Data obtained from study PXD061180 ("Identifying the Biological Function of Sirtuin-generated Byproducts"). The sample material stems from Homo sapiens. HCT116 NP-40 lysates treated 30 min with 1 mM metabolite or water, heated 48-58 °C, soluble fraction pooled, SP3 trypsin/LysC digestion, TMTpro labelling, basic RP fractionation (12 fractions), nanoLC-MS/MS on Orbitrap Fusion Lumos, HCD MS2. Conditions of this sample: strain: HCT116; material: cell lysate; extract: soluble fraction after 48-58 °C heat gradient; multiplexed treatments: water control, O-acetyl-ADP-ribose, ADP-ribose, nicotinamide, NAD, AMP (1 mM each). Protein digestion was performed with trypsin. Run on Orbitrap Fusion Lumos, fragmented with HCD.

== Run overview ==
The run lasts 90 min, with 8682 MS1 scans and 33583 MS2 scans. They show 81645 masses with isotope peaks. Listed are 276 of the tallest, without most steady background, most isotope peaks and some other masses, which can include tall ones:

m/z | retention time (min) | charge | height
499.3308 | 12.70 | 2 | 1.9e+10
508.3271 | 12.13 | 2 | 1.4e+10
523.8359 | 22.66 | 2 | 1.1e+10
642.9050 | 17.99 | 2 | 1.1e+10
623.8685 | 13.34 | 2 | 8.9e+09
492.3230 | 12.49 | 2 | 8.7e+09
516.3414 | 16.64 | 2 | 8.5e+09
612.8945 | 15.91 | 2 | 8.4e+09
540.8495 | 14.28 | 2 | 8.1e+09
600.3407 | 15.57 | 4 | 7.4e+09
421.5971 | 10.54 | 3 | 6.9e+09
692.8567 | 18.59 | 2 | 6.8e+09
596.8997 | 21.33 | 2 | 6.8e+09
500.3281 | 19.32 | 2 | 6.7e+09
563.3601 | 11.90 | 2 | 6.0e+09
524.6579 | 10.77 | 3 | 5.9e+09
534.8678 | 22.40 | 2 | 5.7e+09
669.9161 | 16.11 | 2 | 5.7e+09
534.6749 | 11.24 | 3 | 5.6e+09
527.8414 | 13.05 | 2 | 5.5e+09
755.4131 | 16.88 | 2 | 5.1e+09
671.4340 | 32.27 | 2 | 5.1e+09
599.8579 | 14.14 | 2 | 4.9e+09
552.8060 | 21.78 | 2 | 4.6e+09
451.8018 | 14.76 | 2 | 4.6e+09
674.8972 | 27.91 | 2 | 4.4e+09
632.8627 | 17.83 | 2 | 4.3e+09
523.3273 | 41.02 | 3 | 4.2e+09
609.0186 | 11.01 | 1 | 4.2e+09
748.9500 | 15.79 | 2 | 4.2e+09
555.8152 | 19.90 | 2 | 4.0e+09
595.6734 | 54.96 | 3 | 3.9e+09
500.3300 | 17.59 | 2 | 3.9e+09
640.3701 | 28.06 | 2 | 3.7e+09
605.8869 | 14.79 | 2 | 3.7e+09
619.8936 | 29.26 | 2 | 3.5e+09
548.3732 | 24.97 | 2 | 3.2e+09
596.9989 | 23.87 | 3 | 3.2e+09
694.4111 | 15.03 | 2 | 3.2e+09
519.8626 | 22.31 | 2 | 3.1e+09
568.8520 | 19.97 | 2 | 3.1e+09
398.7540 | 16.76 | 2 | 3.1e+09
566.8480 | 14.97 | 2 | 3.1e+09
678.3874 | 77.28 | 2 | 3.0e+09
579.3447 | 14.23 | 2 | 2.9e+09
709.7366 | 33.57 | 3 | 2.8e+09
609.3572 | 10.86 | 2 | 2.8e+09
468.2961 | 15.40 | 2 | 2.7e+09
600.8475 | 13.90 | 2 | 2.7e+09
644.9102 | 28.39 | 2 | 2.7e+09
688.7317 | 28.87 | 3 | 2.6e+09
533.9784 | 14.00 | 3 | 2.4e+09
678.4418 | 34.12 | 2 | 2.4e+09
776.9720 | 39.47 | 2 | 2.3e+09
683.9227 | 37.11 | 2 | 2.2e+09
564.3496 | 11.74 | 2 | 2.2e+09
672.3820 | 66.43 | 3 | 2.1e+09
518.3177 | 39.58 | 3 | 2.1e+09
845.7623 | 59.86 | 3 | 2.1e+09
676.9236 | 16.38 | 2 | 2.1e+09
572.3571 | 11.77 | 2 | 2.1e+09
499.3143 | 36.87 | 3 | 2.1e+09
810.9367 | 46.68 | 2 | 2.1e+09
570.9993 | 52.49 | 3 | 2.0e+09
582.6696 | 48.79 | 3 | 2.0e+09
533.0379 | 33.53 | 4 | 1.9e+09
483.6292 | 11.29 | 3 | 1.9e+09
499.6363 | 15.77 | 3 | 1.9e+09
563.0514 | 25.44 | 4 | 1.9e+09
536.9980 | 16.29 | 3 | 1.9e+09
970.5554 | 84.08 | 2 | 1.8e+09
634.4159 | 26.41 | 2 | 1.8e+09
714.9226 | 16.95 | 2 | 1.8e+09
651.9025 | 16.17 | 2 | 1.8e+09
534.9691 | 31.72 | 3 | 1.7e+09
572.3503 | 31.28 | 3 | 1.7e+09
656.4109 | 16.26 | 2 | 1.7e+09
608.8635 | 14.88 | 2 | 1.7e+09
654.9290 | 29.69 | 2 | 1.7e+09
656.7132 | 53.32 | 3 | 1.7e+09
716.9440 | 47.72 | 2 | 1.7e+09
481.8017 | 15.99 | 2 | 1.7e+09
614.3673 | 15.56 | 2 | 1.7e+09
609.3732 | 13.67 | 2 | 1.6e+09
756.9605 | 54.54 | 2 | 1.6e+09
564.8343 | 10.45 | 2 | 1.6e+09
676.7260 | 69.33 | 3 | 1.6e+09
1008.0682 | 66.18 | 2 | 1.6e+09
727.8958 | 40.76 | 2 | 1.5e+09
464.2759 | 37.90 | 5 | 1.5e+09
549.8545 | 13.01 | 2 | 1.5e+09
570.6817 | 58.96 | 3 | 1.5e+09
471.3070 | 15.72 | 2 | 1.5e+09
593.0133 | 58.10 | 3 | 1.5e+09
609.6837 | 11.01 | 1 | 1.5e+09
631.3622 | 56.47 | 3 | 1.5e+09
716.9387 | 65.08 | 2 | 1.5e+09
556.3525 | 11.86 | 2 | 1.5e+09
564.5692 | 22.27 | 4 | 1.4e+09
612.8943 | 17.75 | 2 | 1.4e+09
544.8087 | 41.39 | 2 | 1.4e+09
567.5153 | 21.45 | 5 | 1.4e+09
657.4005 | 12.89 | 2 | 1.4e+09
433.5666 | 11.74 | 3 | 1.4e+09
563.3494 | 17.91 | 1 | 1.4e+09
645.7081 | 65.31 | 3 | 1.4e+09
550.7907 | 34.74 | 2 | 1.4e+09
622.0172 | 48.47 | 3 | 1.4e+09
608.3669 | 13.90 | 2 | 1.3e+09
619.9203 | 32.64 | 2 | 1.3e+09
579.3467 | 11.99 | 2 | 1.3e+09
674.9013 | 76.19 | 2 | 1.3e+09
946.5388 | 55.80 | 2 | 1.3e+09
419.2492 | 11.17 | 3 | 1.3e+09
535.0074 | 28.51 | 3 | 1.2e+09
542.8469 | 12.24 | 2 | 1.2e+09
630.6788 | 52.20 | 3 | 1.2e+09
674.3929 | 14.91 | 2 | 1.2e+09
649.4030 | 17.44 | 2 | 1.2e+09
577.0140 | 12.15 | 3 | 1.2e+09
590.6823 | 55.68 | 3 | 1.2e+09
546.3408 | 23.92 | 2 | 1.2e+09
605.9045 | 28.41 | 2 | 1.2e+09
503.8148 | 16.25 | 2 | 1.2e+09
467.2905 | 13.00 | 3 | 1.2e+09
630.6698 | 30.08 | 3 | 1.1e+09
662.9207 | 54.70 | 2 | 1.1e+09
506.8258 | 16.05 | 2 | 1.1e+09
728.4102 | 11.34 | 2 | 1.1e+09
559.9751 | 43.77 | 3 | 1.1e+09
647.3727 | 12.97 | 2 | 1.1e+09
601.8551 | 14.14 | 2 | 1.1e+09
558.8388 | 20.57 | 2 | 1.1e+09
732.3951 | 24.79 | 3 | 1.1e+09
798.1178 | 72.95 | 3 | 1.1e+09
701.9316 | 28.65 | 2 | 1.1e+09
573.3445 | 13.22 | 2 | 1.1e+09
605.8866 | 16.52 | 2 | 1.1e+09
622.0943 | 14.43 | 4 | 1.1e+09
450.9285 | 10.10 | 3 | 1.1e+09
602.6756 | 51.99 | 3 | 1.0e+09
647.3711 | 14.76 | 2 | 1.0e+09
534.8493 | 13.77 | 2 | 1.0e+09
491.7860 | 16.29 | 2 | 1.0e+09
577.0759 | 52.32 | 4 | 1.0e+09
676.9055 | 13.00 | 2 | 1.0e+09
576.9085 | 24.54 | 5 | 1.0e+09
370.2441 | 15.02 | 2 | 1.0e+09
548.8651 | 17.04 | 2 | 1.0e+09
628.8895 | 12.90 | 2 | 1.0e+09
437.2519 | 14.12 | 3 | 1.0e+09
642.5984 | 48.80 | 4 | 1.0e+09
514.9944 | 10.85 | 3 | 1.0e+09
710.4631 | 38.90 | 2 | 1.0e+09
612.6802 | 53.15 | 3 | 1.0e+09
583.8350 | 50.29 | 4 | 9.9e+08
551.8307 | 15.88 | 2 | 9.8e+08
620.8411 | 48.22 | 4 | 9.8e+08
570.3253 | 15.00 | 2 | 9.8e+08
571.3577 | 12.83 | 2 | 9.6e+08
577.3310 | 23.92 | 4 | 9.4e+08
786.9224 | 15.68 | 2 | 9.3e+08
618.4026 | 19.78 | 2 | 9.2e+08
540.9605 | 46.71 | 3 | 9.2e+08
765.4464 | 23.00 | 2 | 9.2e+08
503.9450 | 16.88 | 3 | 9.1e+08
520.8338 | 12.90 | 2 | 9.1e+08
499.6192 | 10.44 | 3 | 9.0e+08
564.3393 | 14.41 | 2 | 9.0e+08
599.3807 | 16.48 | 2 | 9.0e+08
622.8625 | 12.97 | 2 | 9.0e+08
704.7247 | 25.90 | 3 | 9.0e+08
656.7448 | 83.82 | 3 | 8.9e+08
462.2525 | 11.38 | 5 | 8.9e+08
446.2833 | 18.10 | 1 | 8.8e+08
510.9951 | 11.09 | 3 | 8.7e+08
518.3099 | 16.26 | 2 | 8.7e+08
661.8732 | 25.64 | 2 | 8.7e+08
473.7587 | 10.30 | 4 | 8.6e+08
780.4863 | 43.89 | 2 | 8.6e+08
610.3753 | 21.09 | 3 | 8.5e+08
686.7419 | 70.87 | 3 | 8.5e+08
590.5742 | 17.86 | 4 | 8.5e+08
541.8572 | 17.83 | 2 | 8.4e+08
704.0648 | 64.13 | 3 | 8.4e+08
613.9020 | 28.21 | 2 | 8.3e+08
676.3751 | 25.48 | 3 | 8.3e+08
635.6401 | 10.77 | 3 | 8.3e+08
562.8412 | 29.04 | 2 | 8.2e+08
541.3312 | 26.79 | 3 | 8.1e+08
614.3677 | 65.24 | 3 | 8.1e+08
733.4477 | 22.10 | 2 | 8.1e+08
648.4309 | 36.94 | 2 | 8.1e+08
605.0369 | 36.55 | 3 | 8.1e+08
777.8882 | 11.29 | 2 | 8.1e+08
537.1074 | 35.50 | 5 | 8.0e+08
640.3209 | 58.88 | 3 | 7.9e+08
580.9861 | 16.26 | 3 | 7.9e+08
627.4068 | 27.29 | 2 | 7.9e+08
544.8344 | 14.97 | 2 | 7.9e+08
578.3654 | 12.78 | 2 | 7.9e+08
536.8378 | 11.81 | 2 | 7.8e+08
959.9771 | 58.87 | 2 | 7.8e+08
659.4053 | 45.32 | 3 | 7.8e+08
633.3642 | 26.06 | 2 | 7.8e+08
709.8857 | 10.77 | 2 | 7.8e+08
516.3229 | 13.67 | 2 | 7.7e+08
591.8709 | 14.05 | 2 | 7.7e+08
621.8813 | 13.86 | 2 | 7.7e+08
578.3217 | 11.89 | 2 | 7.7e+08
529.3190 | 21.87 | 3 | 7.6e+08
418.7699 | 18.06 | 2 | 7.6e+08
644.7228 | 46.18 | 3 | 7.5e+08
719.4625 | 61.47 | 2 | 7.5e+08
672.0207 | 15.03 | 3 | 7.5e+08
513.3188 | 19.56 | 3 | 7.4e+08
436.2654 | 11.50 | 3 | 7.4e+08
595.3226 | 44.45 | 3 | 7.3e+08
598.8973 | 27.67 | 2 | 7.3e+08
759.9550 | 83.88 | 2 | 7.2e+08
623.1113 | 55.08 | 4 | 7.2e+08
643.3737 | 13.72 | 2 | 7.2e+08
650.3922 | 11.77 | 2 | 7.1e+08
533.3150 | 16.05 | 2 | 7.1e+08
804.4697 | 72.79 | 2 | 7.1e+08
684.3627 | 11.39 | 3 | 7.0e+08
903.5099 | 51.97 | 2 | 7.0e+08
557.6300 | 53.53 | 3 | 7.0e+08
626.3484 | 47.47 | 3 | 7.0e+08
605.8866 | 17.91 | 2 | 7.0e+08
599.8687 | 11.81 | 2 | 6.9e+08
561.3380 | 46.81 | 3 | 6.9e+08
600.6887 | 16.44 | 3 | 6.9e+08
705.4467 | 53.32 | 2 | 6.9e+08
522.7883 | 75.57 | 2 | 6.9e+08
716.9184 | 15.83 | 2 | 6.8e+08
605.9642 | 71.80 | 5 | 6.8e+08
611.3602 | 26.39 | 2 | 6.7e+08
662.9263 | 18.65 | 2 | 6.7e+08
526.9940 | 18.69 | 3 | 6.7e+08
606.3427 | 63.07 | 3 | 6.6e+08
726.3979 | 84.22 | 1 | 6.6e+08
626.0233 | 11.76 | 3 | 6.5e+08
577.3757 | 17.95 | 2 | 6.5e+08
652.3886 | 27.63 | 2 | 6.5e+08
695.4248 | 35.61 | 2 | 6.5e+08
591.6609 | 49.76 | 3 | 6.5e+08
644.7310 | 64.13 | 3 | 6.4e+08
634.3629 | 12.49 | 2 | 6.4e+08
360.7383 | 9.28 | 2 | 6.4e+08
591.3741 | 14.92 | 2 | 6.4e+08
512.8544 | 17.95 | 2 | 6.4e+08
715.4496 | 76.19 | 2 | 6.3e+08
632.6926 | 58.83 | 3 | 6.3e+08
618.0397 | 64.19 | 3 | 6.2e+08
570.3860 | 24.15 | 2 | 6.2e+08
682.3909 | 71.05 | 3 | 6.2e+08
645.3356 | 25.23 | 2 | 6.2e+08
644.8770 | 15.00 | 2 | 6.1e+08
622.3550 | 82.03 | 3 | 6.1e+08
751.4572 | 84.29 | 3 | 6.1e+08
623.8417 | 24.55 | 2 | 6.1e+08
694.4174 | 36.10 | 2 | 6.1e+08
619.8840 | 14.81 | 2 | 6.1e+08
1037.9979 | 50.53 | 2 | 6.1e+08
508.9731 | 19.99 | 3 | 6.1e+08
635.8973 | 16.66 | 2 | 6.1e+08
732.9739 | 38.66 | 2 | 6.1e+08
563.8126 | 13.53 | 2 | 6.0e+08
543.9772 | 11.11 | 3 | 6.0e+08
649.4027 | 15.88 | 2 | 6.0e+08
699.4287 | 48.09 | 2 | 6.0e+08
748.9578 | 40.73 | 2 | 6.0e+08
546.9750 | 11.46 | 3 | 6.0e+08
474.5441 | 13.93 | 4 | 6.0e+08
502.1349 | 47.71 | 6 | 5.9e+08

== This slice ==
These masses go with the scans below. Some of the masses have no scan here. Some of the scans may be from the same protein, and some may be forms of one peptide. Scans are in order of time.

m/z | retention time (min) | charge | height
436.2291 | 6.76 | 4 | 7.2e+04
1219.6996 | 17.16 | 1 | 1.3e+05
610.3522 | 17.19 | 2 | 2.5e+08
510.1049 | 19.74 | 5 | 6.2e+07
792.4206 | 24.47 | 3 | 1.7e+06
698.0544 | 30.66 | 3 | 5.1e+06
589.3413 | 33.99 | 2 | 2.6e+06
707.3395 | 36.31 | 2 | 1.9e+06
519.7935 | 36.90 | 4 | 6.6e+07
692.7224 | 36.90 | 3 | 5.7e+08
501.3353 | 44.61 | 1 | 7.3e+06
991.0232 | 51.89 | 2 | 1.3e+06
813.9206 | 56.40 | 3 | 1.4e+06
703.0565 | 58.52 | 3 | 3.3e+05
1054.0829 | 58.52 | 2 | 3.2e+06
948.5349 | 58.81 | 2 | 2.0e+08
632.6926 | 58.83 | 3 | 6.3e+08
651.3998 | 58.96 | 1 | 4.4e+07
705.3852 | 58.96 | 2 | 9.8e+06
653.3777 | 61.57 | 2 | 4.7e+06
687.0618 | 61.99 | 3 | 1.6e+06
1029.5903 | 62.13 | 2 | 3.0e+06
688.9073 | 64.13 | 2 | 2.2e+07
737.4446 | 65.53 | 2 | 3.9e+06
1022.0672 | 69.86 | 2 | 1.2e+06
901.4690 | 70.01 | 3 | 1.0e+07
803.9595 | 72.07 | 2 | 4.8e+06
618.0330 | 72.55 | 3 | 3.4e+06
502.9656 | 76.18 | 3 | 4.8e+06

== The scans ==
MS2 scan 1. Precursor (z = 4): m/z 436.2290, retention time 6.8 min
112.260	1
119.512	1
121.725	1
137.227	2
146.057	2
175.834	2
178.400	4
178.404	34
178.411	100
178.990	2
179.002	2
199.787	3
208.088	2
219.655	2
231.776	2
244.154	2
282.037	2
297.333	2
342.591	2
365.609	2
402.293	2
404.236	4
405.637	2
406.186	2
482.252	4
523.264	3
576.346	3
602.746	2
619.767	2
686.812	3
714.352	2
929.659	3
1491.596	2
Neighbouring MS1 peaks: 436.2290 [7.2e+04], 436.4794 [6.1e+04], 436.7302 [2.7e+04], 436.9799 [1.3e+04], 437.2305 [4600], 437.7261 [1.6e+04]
Peptide call: unassigned

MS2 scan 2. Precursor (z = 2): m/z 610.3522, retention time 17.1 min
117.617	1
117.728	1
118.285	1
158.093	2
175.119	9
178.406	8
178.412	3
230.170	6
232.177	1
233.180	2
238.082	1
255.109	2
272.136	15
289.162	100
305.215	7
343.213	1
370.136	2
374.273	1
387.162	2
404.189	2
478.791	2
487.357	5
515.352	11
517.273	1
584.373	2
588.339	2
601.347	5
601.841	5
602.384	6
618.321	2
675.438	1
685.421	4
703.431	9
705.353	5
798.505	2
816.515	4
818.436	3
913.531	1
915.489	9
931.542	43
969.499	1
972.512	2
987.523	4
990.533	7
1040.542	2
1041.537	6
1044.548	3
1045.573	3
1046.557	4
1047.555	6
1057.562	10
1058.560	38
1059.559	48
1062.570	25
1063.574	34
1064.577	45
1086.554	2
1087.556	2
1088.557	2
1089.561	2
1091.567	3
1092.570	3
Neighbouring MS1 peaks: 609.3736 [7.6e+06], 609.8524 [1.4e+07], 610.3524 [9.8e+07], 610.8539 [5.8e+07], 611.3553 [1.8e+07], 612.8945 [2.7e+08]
Peptide call: [TMTpro]-PISTLDNR (0.99)
Annotation:
158.093: y1-17
175.119: y1
272.136: y2-17
289.162: y2
305.215: whole tag
374.273: a1
387.162: y3-17
404.189: y3
487.357: a2
515.352: b2
517.273: y4
584.373: b3-18
601.347: prec-18^2+
601.841: prec-17^2+
602.384: b3
618.321: y5
675.438: a4
685.421: b4-18
703.431: b4
705.353: y6
798.505: b5-18
816.515: b5
818.436: y7
913.531: b6-18
931.542: b6

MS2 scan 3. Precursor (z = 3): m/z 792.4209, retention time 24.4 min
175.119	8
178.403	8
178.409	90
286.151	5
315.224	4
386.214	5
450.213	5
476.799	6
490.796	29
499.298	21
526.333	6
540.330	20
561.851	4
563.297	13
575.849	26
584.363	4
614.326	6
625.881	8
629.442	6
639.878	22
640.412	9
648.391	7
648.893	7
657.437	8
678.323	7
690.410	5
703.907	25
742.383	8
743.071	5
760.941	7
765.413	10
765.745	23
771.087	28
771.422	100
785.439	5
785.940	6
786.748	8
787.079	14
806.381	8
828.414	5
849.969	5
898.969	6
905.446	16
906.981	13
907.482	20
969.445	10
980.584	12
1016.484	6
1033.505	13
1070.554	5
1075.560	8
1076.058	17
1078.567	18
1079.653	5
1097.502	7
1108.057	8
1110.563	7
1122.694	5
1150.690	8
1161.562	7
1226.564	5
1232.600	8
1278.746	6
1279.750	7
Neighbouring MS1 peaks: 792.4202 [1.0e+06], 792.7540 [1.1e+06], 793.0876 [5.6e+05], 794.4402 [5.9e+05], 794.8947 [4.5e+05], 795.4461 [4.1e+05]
Peptide call: [TMTpro]-RPVPPEVAQQYQDIM[Oxidation]QR (0.99)
Annotation:
175.119: y1
286.151: y2-17
386.214: y3-64
450.213: y3
490.796: b6^2+
499.298: y4-64
540.330: b7^2+
563.297: y4
575.849: b8^2+
614.326: y5-64
629.442: a3
639.878: b9^2+
640.412: b3-17
657.437: b3
678.323: y5
703.907: b10^2+
742.383: y6-64
771.087: prec-64^3+
785.439: b11^2+
785.940: b11^2+ 13C
786.748: prec-17^3+
787.079: prec-17^3+ 13C
806.381: y6
905.446: y7-64
906.981: b13^2+
907.482: b13^2+ 13C
969.445: y7
980.584: b6
1033.505: y8-64
1079.653: b7
1097.502: y8
1122.694: a8
1150.690: b8
1161.562: y9-64
1232.600: y10-64
1278.746: b9
1279.750: b9 13C

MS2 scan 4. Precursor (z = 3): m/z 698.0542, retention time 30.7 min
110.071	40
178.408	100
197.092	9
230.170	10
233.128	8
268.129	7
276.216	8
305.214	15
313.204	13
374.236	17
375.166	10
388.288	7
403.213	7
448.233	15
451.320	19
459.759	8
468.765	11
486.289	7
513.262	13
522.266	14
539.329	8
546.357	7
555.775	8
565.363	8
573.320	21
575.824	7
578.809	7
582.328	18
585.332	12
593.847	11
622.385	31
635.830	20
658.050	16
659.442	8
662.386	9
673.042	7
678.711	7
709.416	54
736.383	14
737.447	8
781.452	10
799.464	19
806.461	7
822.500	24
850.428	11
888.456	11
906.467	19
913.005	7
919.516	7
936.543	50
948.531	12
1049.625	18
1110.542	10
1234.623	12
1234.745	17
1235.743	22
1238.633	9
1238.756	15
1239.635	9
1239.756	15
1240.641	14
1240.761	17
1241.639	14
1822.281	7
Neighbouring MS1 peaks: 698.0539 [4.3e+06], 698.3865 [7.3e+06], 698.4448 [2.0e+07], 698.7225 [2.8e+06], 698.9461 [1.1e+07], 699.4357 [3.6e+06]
Peptide call: [TMTpro]-C[Carbamidomethyl]P[Oxidation]NLTHLNLSGNK[TMTpro] (0.70)
Annotation:
110.071: H immonium
305.214: whole tag
451.320: y1
513.262: b6-18^2+
522.266: b6^2+
565.363: y2
578.809: b7^2+
585.332: y8-17^2+
593.847: y8^2+
622.385: y3
635.830: b8^2+
709.416: y4
822.500: y5
888.456: b5-18
906.467: b5
919.516: y6-17
936.543: y6
1049.625: y7

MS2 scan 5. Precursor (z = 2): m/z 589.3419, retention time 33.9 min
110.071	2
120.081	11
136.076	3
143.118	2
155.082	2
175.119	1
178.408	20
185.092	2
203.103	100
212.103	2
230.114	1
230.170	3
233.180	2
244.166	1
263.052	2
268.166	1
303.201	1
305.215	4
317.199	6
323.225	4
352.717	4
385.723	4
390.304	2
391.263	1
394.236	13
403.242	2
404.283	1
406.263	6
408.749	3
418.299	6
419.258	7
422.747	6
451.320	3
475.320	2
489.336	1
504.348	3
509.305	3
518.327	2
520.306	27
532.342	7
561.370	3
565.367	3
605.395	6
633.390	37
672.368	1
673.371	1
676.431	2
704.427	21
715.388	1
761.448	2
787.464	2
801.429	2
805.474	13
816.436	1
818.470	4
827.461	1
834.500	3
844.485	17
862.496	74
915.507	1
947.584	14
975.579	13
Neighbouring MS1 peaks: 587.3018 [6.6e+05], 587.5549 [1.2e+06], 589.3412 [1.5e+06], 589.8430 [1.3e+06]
Peptide call: [TMTpro]-TNLATGIPS (0.99)
Annotation:
185.092: y2-18
203.103: y2
212.103: int ATG-18
230.114: int ATG
268.166: int GIP
305.215: whole tag
406.263: b1
520.306: b2
605.395: a3
633.390: b3
676.431: a4
704.427: b4
787.464: b5-18
805.474: b5
834.500: a6
844.485: b6-18
862.496: b6
947.584: a7
975.579: b7

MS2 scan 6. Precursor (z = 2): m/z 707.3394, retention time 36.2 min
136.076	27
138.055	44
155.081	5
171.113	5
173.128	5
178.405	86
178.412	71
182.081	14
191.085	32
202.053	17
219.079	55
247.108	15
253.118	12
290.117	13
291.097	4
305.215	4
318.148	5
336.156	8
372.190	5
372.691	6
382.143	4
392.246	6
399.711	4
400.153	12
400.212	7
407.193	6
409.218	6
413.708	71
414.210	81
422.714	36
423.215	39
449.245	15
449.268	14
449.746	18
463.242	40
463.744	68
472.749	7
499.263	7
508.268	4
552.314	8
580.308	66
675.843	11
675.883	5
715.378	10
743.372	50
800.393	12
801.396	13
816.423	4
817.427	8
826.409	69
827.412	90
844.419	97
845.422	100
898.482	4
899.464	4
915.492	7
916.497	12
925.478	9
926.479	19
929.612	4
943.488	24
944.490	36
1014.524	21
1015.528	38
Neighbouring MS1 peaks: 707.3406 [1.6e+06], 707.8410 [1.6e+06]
Peptide call: [TMTpro]-SGMYTVAM[Oxidation]AY (0.99)
Annotation:
136.076: Y immonium
182.081: y1
253.118: y2
290.117: int AM[Oxidation]A
305.215: whole tag
318.148: int VAM[Oxidation]
336.156: y3-64
382.143: y3-18
392.246: b1
400.153: y3
407.193: y4-64
449.268: b2
552.314: a3
580.308: b3
715.378: a4
743.372: b4
816.423: a5
826.409: b5-18
844.419: b5
845.422: b5 13C
915.492: a6
925.478: b6-18
943.488: b6
1014.524: b7

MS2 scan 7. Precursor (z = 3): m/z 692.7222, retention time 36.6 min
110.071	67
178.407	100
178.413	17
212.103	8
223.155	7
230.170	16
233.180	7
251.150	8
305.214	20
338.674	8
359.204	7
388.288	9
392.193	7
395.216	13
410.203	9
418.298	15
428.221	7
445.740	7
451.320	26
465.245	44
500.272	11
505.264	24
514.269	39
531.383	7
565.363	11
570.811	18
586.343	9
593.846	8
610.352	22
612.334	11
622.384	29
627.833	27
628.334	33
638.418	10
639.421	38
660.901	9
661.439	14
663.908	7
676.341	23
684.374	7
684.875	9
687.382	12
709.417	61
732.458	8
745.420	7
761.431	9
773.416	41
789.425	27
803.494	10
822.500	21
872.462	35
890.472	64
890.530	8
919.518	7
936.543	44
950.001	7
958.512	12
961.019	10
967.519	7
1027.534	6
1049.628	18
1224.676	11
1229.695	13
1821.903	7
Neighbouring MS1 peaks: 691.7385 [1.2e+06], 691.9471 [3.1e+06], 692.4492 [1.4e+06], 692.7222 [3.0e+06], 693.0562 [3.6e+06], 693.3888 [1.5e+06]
Peptide call: [TMTpro]-C[Carbamidomethyl]PNLTHLNLSGNK[TMTpro] (0.99)
Annotation:
110.071: H immonium
212.103: int PN
223.155: int HL-28
251.150: int HL
305.214: whole tag
451.320: y1
465.245: b1
505.264: b6-18^2+
514.269: b6^2+
565.363: y2
570.811: b7^2+
593.846: y8^2+
622.384: y3
627.833: b8^2+
628.334: b8^2+ 13C
676.341: b3
684.374: b9^2+
684.875: b9^2+ 13C
709.417: y4
761.431: a4
789.425: b4
822.500: y5
872.462: b5-18
890.472: b5
919.518: y6-17
936.543: y6
1027.534: b6
1049.628: y7

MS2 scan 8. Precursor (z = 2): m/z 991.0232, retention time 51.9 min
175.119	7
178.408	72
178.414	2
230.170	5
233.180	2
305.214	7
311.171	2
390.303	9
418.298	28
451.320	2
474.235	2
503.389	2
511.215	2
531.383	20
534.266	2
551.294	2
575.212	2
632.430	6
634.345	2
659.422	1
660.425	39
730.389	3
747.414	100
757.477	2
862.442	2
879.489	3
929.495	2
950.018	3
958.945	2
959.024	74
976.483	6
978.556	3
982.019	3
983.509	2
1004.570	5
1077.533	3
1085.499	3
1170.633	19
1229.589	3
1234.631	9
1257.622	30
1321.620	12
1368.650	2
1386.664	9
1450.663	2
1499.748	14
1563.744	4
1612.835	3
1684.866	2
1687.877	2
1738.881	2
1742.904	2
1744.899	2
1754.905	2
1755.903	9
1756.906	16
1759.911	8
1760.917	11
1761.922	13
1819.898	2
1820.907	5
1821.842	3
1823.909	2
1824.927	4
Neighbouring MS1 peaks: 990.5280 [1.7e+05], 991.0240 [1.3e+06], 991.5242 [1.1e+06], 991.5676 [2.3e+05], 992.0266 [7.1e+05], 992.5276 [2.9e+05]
Peptide call: [TMTpro]-LLEPM[Oxidation]TNDPVNYVR (0.99)
Annotation:
175.119: y1
305.214: whole tag
311.171: int PVN
390.303: a1
418.298: b1
474.235: int PVNY
503.389: a2
531.383: b2
534.266: y4-17
551.294: y4
575.212: int PM[Oxidation]TND
632.430: a3
660.425: b3
730.389: y6-17
747.414: y6
757.477: b4
862.442: y7
959.024: prec-64^2+
976.483: y8
982.019: prec-18^2+
1077.533: y9
1170.633: b8-64
1234.631: b8
1257.622: y11-64
1321.620: y11
1386.664: y12-64
1450.663: y12
1499.748: y13-64
1563.744: y13

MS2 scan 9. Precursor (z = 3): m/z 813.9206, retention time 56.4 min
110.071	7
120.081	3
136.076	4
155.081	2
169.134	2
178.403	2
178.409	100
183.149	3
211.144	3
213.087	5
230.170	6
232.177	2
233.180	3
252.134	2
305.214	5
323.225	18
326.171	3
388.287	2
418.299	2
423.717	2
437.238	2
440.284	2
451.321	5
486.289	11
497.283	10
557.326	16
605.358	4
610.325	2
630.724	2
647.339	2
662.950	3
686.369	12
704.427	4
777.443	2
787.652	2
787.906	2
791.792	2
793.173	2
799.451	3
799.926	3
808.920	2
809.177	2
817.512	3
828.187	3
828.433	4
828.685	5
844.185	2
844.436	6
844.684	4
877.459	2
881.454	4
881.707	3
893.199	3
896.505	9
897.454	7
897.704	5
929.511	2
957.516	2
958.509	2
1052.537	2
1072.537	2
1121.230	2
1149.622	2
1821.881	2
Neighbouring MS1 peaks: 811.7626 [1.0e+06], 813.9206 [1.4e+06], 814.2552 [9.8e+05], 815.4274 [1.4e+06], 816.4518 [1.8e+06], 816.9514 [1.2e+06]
Peptide call: none found

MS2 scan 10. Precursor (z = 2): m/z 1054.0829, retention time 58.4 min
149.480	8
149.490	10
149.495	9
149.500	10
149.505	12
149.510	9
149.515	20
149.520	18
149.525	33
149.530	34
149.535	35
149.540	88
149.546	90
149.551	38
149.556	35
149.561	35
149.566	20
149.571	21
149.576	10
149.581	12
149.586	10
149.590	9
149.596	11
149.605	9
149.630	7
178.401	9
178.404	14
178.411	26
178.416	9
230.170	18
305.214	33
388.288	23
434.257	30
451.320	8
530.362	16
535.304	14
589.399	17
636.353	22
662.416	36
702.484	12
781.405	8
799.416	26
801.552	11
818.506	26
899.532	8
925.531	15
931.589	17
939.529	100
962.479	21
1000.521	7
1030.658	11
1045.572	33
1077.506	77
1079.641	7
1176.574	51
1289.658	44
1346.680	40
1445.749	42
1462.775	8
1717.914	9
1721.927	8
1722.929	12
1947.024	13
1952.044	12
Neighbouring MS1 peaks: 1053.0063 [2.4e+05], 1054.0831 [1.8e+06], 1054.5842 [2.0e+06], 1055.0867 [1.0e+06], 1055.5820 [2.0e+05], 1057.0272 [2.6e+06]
Peptide call: [TMTpro]-ETTYYDVLGVK[TMTpro]PN (0.99)
Annotation:
305.214: whole tag
434.257: b1
530.362: int K[TMTpro]P
535.304: b2
589.399: int GVK[TMTpro]
636.353: b3
662.416: y3
702.484: int LGVK[TMTpro]
781.405: b4-18
799.416: b4
818.506: y5
931.589: y6
939.529: b11^2+
962.479: b5
1030.658: y7
1045.572: prec-17^2+
1077.506: b6
1176.574: b7
1289.658: b8
1346.680: b9
1445.749: b10

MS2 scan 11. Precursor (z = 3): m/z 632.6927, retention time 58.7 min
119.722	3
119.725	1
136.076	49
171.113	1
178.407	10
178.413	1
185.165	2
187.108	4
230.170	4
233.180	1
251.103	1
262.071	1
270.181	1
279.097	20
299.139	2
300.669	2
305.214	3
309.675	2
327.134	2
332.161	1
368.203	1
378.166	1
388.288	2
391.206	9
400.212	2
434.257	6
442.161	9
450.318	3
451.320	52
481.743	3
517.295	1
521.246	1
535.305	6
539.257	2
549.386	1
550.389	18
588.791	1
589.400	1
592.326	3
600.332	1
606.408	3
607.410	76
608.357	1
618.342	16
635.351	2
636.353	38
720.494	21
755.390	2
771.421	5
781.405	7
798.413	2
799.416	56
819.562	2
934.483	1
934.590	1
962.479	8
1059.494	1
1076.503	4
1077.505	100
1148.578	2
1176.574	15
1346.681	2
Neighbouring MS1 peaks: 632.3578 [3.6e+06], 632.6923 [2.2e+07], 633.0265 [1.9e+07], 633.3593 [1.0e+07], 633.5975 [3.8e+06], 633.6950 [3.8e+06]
Against scan 10, the neutral mass is about 211.09 Da lighter. Shared peaks include that scan's b1, b2, b3, b4, b5, b6, b7 and b9. Moved by the same mass: that scan's y3 to 451.320 (y1 here), y5 to 607.410 (y3 here), y6 to 720.494 (y4 here), y7 to 819.562 (y5 here).
Peptide call: [TMTpro]-ETTYYDVLGVK[TMTpro] (0.99)
Annotation:
136.076: Y immonium
171.113: int LG
251.103: int YD-28
270.181: int VLG
279.097: int YD
299.139: int YY-28
305.214: whole tag
327.134: int YY
378.166: int YDV
434.257: b1
442.161: int YYD
451.320: y1
517.295: b2-18
535.305: b2
550.389: y2
589.400: y3-18
607.410: y3
608.357: a3
618.342: b3-18
636.353: b3
720.494: y4
771.421: a4
781.405: b4-18
799.416: b4
819.562: y5
934.483: a5
934.590: y6
962.479: b5
1059.494: b6-18
1077.505: b6
1148.578: a7
1176.574: b7
1346.681: b9

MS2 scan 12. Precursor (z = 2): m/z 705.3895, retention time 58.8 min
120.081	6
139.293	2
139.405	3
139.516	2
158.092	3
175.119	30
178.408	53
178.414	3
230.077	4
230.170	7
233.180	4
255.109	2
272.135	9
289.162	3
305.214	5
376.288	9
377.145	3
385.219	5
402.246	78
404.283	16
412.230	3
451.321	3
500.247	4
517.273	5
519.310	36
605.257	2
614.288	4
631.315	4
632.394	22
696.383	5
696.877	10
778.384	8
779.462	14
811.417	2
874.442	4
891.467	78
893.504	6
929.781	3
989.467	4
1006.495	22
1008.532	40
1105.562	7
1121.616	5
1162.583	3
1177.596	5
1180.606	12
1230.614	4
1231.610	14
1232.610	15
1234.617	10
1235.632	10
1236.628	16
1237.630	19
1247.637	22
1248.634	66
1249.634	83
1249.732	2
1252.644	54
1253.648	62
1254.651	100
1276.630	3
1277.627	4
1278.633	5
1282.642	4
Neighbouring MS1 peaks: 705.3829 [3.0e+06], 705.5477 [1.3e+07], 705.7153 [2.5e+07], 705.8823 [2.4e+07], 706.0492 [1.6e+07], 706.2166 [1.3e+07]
Peptide call: [TMTpro]-VDLFNDLNR (0.99)
Annotation:
120.081: F immonium
158.092: y1-17
175.119: y1
230.077: int ND
272.135: y2-17
289.162: y2
305.214: whole tag
376.288: a1
377.145: int FND
385.219: y3-17
402.246: y3
404.283: b1
500.247: y4-17
517.273: y4
519.310: b2
614.288: y5-17
631.315: y5
632.394: b3
696.383: prec-18^2+
696.877: prec-17^2+
778.384: y6
779.462: b4
874.442: y7-17
891.467: y7
893.504: b5
989.467: y8-17
1006.495: y8
1008.532: b6
1121.616: b7

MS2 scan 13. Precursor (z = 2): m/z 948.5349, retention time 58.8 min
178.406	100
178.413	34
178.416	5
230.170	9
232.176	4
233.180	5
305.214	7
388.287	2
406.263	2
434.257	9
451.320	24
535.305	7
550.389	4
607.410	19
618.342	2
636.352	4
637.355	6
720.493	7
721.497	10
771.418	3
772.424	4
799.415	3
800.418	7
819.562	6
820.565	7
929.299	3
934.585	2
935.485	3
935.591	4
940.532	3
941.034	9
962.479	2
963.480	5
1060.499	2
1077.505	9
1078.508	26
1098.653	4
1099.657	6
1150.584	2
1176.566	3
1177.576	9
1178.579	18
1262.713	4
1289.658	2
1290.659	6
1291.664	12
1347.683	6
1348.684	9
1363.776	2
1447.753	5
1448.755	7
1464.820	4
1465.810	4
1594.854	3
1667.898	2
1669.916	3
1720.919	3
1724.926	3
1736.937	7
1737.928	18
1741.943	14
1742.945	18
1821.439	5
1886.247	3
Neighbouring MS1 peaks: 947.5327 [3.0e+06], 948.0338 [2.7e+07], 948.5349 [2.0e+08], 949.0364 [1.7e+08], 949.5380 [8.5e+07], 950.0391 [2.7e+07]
Same neutral mass as scan 11, at another charge and at about the same time. The peaks in common include that scan's b6, b7, y1, y2, y3, y4, y5 and y6.
Peptide call: [TMTpro]-ETTYYDVLGVK[TMTpro] (0.99)
Annotation:
305.214: whole tag
406.263: a1
434.257: b1
451.320: y1
535.305: b2
550.389: y2
607.410: y3
618.342: b3-18
636.352: b3
720.493: y4
771.418: a4
799.415: b4
819.562: y5
934.585: y6
962.479: b5
1077.505: b6
1176.566: b7
1289.658: b8

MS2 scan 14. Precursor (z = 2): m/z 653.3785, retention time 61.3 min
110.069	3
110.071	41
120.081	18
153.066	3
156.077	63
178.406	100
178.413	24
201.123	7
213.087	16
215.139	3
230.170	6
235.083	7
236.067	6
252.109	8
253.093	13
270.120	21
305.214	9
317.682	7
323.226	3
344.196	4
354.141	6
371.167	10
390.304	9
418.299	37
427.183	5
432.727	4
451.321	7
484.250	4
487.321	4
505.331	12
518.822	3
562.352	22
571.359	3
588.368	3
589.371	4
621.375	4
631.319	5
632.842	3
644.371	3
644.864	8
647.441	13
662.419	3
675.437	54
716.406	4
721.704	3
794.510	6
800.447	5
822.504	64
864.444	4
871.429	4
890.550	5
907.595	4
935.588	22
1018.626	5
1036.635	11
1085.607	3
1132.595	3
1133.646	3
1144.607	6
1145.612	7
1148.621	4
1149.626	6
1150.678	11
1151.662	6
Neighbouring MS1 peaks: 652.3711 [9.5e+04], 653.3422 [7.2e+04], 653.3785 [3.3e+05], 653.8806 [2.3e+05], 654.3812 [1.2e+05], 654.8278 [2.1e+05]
Peptide call: [TMTpro]-ISGIFLTNH (0.99)
Annotation:
110.071: H immonium
120.081: F immonium
156.077: y1
215.139: int LT
252.109: y2-18
253.093: y2-17
270.120: y2
305.214: whole tag
354.141: y3-17
371.167: y3
390.304: a1
418.299: b1
484.250: y4
487.321: b2-18
505.331: b2
562.352: b3
631.319: y5
644.371: prec-18^2+
644.864: prec-17^2+
647.441: a4
675.437: b4
794.510: a5
822.504: b5
871.429: y8-17
907.595: a6
935.588: b6
1018.626: b7-18
1036.635: b7
1133.646: b8-17
1150.678: b8

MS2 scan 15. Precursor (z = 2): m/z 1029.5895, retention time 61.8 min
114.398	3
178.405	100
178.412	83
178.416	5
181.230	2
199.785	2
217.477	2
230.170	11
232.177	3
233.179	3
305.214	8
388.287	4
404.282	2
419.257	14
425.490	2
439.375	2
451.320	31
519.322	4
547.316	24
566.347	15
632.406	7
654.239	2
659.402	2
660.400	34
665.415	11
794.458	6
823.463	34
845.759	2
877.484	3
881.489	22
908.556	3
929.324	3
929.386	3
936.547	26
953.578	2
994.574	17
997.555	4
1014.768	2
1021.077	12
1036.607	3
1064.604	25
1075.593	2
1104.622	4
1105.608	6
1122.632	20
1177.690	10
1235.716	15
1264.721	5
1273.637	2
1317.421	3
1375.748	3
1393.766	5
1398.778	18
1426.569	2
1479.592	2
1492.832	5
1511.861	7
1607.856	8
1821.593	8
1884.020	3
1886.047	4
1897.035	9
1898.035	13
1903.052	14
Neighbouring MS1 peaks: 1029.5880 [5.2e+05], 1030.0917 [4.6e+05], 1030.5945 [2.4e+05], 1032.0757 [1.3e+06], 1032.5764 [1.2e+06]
Peptide call: [TMTpro]-NQIYIQLSEVDK[TMTpro] (0.99)
Annotation:
305.214: whole tag
419.257: b1
451.320: y1
519.322: a2
547.316: b2
566.347: y2
632.406: a3
660.400: b3
665.415: y3
794.458: y4
823.463: b4
881.489: y5
908.556: a5
936.547: b5
994.574: y6
1021.077: prec-17^2+
1036.607: a6
1064.604: b6
1104.622: y7-18
1105.608: y7-17
1122.632: y7
1177.690: b7
1235.716: y8
1264.721: b8
1375.748: b9-18
1393.766: b9
1398.778: y9
1492.832: b10
1511.861: y10
1607.856: b11

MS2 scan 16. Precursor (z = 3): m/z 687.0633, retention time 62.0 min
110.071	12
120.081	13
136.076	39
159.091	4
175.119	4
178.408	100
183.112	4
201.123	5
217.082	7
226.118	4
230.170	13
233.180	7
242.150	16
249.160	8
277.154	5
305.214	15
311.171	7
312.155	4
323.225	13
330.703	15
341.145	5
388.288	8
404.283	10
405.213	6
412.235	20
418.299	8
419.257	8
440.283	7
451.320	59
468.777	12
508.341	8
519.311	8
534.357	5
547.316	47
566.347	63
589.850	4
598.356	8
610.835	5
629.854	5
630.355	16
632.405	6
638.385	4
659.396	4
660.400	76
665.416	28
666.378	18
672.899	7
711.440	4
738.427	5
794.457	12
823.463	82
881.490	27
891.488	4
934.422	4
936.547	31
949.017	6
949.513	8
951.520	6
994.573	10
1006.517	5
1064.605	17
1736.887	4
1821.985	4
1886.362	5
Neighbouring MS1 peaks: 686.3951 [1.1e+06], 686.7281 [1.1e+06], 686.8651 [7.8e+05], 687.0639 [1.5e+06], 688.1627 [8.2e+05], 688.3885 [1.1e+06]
Peptide call: [TMTpro]-NQIYIQLSEVDK[TMTpro] via the M+1 peak (0.99)
Annotation:
136.076: Y immonium
183.112: int LS-18
201.123: int LS
217.082: int SE
242.150: int QI
249.160: int IY-28
277.154: int IY
305.214: whole tag
405.213: int QIY
419.257: b1
451.320: y1
547.316: b2
566.347: y2
632.405: a3
660.400: b3
665.416: y3
794.457: y4
823.463: b4
881.490: y5
936.547: b5
994.573: y6
1064.605: b6

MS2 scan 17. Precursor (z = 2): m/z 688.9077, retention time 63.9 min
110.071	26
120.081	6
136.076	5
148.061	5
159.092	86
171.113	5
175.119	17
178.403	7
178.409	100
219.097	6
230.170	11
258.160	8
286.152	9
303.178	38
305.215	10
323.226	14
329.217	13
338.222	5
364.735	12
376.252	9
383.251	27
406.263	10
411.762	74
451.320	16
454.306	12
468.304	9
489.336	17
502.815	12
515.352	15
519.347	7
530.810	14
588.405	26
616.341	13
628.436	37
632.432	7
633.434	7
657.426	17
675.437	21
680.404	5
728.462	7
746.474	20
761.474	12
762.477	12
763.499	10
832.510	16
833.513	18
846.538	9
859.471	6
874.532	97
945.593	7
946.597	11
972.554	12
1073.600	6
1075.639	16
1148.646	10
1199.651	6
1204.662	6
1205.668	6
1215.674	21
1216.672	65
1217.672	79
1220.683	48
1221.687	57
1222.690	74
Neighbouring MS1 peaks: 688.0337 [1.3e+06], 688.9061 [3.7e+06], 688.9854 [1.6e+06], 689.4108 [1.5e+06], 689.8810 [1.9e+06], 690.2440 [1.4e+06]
Peptide call: [TMTpro]-TLLEALEQR (0.90)
Annotation:
175.119: y1
286.152: y2-17
303.178: y2
305.215: whole tag
406.263: b1
519.347: b2
616.341: y5
632.432: b3
761.474: b4
832.510: b5
945.593: b6

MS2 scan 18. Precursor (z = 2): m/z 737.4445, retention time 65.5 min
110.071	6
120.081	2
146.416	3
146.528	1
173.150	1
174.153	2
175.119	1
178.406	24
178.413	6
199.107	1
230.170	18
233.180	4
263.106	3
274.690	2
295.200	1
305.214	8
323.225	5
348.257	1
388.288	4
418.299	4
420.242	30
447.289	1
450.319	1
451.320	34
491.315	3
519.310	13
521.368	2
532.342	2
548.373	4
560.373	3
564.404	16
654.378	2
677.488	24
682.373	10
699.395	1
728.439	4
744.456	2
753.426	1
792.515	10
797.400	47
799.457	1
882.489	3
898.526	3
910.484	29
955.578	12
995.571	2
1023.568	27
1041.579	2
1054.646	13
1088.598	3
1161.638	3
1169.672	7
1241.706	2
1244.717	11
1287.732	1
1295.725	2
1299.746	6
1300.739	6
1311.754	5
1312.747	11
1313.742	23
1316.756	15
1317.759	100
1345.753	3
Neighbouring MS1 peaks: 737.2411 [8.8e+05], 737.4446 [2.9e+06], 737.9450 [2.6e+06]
Peptide call: [TMTpro]-DVYDLLK[TMTpro] (0.99)
Annotation:
305.214: whole tag
420.242: b1
451.320: y1
491.315: a2
519.310: b2
564.404: y2
654.378: a3
677.488: y3
682.373: b3
728.439: prec-18^2+
792.515: y4
797.400: b4
882.489: a5
910.484: b5
955.578: y5
995.571: a6
1023.568: b6
1054.646: y6

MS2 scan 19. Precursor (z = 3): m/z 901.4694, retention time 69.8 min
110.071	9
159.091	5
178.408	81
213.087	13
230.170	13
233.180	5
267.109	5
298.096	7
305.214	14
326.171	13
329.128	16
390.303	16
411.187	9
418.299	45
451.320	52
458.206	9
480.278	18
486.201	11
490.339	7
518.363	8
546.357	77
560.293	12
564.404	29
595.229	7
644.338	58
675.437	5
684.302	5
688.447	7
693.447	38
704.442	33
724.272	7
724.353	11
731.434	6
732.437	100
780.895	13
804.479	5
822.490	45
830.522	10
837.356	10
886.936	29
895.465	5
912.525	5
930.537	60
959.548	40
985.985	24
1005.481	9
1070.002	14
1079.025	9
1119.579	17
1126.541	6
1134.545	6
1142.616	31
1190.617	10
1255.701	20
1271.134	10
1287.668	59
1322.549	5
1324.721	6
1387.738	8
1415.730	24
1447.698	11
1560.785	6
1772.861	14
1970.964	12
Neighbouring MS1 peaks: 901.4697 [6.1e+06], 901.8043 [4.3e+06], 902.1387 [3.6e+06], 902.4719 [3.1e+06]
Peptide call: [TMTpro]-LQWPTPDLC[Carbamidomethyl]PAC[Carbamidomethyl]HEEIK[TMTpro] (0.99)
Annotation:
110.071: H immonium
159.091: W immonium
213.087: int PD
267.109: int HE
298.096: int C[Carbamidomethyl]H
305.214: whole tag
326.171: int PDL
329.128: int C[Carbamidomethyl]PA
390.303: a1
411.187: int PTPD
418.299: b1
451.320: y1
480.278: y5^2+
486.201: int PDLC[Carbamidomethyl]
518.363: a2
546.357: b2
560.293: y6^2+
564.404: y2
595.229: int PAC[Carbamidomethyl]HE
644.338: y8^2+
675.437: y3-18
684.302: int PTPDLC[Carbamidomethyl]
693.447: y3
704.442: a3
724.272: int PAC[Carbamidomethyl]HEE
724.353: y9^2+
732.437: b3
780.895: y10^2+
804.479: y4-18
822.490: y4
886.936: y12^2+
895.465: prec-18^3+
912.525: b5-18
930.537: b5
959.548: y5
985.985: y14^2+
1005.481: b14^2+
1070.002: b15^2+
1079.025: y15^2+
1119.579: y6
1126.541: b16^2+
1134.545: y16-17^2+
1142.616: b7
1190.617: y7
1255.701: b8
1287.668: y8
1387.738: a9
1415.730: b9
1447.698: y9
1560.785: y10
1772.861: y12
1970.964: y14

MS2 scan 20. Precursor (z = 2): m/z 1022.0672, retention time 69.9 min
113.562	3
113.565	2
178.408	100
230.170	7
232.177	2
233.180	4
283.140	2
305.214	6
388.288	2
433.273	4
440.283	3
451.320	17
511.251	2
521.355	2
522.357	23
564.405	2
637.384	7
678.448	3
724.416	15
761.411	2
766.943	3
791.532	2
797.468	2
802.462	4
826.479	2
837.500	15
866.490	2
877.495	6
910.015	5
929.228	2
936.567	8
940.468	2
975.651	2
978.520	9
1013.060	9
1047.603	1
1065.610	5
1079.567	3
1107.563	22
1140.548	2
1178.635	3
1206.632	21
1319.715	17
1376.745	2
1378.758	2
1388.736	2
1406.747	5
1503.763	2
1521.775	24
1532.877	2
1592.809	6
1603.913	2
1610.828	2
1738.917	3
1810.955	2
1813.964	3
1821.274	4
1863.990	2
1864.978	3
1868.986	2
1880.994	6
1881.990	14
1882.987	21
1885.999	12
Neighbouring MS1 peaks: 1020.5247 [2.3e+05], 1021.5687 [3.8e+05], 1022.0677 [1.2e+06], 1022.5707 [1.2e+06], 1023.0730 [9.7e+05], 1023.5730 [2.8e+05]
Peptide call: [TMTpro]-QISQ[Ammonia-loss]AYEVLSDAK[TMTpro] (0.65)
Annotation:
305.214: whole tag
433.273: b1
451.320: y1
522.357: y2
637.384: y3
724.416: y4
837.500: y5
936.567: y6
978.520: b6
1013.060: prec-18^2+
1047.603: y7-18
1065.610: y7
1079.567: a7
1107.563: b7
1178.635: a8
1206.632: b8
1319.715: b9
1378.758: a10
1388.736: b10-18
1406.747: b10
1503.763: b11-18
1521.775: b11
1592.809: b12

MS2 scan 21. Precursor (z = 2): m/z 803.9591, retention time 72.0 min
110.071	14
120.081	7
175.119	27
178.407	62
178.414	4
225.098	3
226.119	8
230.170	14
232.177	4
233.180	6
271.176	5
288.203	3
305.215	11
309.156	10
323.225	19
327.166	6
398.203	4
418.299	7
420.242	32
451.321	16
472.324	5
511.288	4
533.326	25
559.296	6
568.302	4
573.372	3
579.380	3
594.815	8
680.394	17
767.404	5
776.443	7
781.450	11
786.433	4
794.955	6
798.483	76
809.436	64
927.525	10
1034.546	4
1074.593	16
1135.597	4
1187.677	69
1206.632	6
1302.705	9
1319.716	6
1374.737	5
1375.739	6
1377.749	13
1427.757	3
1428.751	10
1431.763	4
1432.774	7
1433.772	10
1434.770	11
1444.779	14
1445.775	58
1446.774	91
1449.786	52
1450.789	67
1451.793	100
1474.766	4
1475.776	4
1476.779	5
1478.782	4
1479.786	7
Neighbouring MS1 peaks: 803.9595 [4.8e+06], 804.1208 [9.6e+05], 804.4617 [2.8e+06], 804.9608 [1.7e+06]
Peptide call: [TMTpro]-DLFEPQTALLR (0.99)
Annotation:
120.081: F immonium
175.119: y1
271.176: y2-17
288.203: y2
305.215: whole tag
309.156: int PQT-18
327.166: int PQT
398.203: int PQTA
420.242: b1
472.324: y4
511.288: int PQTAL
533.326: b2
573.372: y5
680.394: b3
781.450: y7-17
794.955: prec-18^2+
798.483: y7
809.436: b4
927.525: y8
1034.546: b6
1074.593: y9
1135.597: b7
1187.677: y10
1206.632: b8
1319.716: b9

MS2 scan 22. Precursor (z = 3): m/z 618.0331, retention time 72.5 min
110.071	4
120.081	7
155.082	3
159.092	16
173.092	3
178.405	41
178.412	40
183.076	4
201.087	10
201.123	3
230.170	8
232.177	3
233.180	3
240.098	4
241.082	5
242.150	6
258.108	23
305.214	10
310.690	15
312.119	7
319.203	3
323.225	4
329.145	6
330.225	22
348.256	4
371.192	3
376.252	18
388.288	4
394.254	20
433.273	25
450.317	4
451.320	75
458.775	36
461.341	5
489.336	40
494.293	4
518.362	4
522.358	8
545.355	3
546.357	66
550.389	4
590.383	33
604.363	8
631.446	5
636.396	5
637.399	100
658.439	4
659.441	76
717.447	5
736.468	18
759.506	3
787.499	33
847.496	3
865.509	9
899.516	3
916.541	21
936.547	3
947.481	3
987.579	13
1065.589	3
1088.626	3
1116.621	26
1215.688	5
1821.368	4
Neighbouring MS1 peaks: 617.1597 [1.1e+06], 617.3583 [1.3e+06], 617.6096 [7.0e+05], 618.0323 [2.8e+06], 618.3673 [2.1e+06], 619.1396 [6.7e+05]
Peptide call: [TMTpro]-QLLQEAEVWK[TMTpro] (0.99)
Annotation:
159.092: W immonium
173.092: int EA-28
183.076: int EA-18
201.087: int EA
240.098: int QE-18
242.150: int LQ
258.108: int QE
305.214: whole tag
310.690: y2-17^2+
319.203: y2^2+
329.145: int QEA
371.192: int LQE
433.273: b1
451.320: y1
518.362: a2
546.357: b2
631.446: a3
637.399: y2
659.441: b3
736.468: y3
759.506: a4
787.499: b4
847.496: y4-18
865.509: y4
899.516: b5-17
916.541: b5
936.547: y5
987.579: b6
1065.589: y6
1088.626: a7
1116.621: b7
1215.688: b8

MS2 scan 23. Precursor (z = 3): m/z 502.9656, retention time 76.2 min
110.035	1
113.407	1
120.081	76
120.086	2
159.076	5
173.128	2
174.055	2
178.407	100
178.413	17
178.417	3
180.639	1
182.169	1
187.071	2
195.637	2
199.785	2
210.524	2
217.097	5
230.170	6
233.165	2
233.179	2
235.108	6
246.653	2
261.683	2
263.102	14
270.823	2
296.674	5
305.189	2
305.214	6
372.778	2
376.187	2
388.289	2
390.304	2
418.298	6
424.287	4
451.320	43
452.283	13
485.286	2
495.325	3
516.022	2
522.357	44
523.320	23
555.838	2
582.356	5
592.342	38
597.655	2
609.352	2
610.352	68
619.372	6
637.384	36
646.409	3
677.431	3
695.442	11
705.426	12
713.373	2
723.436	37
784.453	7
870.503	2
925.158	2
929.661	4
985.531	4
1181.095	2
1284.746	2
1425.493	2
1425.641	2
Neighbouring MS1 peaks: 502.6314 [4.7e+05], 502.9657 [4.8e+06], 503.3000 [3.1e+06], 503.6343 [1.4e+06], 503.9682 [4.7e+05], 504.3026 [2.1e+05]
Peptide call: [TMTpro]-FASLFDAK[TMTpro] (0.99)
Annotation:
120.081: F immonium
159.076: int AS
187.071: int DA
235.108: int FD-28
261.683: y2^2+
263.102: int FD
305.214: whole tag
376.187: int LFD
424.287: a1
451.320: y1
452.283: b1
495.325: a2
522.357: y2
523.320: b2
582.356: a3
592.342: b3-18
610.352: b3
619.372: y3-18
637.384: y3
695.442: a4
705.426: b4-18
723.436: b4
784.453: y4
870.503: b5
985.531: b6

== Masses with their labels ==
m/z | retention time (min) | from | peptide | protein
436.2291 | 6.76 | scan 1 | not assigned | -
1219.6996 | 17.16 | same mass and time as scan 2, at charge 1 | [TMTpro]-PISTLDNR | DNAJA1
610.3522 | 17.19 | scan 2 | [TMTpro]-PISTLDNR | DNAJA1
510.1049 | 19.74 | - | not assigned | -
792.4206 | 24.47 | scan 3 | [TMTpro]-RPVPPEVAQQYQDIM[Oxidation]QR | CC2D1A
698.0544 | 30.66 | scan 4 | [TMTpro]-C[Carbamidomethyl]P[Oxidation]NLTHLNLSGNK[TMTpro] (uncertain) | ANP32A, if the peptide is right
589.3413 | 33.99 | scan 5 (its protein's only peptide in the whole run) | [TMTpro]-TNLATGIPS | TMEM230 (rests on one peptide)
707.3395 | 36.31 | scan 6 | [TMTpro]-SGMYTVAM[Oxidation]AY | PSMD1
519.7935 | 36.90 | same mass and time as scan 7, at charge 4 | [TMTpro]-C[Carbamidomethyl]PNLTHLNLSGNK[TMTpro] | ANP32A
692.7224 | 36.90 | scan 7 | [TMTpro]-C[Carbamidomethyl]PNLTHLNLSGNK[TMTpro] | ANP32A
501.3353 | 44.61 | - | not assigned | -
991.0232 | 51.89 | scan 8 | [TMTpro]-LLEPM[Oxidation]TNDPVNYVR | PSMD1
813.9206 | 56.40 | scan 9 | not assigned | -
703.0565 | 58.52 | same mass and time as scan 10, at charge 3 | [TMTpro]-ETTYYDVLGVK[TMTpro]PN | DNAJA1
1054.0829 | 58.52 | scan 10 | [TMTpro]-ETTYYDVLGVK[TMTpro]PN | DNAJA1
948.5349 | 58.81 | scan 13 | [TMTpro]-ETTYYDVLGVK[TMTpro] | DNAJA1
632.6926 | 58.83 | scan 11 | [TMTpro]-ETTYYDVLGVK[TMTpro] | DNAJA1
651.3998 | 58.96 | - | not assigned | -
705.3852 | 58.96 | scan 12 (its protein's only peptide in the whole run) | [TMTpro]-VDLFNDLNR | C2CD5 (rests on one peptide)
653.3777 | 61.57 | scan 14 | [TMTpro]-ISGIFLTNH | QSOX2
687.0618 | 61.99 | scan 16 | [TMTpro]-NQIYIQLSEVDK[TMTpro] via the M+1 peak | MIA2 (or a close relative)
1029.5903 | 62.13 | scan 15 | [TMTpro]-NQIYIQLSEVDK[TMTpro] | MIA2 (or a close relative)
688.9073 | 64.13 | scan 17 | [TMTpro]-TLLEALEQR | CC2D1A
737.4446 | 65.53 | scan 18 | [TMTpro]-DVYDLLK[TMTpro] | PSMD1
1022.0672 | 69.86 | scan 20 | [TMTpro]-QISQ[Ammonia-loss]AYEVLSDAK[TMTpro] (uncertain) | DNAJA1, if the peptide is right
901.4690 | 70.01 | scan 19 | [TMTpro]-LQWPTPDLC[Carbamidomethyl]PAC[Carbamidomethyl]HEEIK[TMTpro] | QSOX2
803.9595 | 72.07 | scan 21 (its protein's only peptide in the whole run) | [TMTpro]-DLFEPQTALLR | MED23 (rests on one peptide)
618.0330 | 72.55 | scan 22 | [TMTpro]-QLLQEAEVWK[TMTpro] | MIA2 (or a close relative)
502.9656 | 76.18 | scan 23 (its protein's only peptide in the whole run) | [TMTpro]-FASLFDAK[TMTpro] | NR1D2 (rests on one peptide)

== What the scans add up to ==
- Scans 2, 10, 11 and 13: 3 peptides of DnaJ homolog subfamily A member 1 (DNAJA1, P31689). These scans cover residues 4-16 and 276-283 of its 397 residues. Scan 20 may belong here too.
- Scans 3 and 17: 2 peptides of Coiled-coil and C2 domain-containing protein 1A (CC2D1A, Q6P1N0). These scans cover residues 347-355 and 870-886 of its 951 residues.
- Scans 6, 8 and 18: 3 peptides of 26S proteasome non-ATPase regulatory subunit 1 (PSMD1, Q99460). These scans cover residues 492-498, 581-590 and 671-684 of its 953 residues.
- Scans 14 and 19: 2 peptides of Sulfhydryl oxidase 2 (QSOX2, Q6ZRP7). These scans cover residues 404-412 and 528-544 of its 698 residues.
- Scans 15, 16 and 22: 2 peptides of Melanoma inhibitory activity protein 2 (MIA2, Q96PC5). These scans cover residues 832-841 and 942-953 of its 1412 residues. Each could also come from a close relative.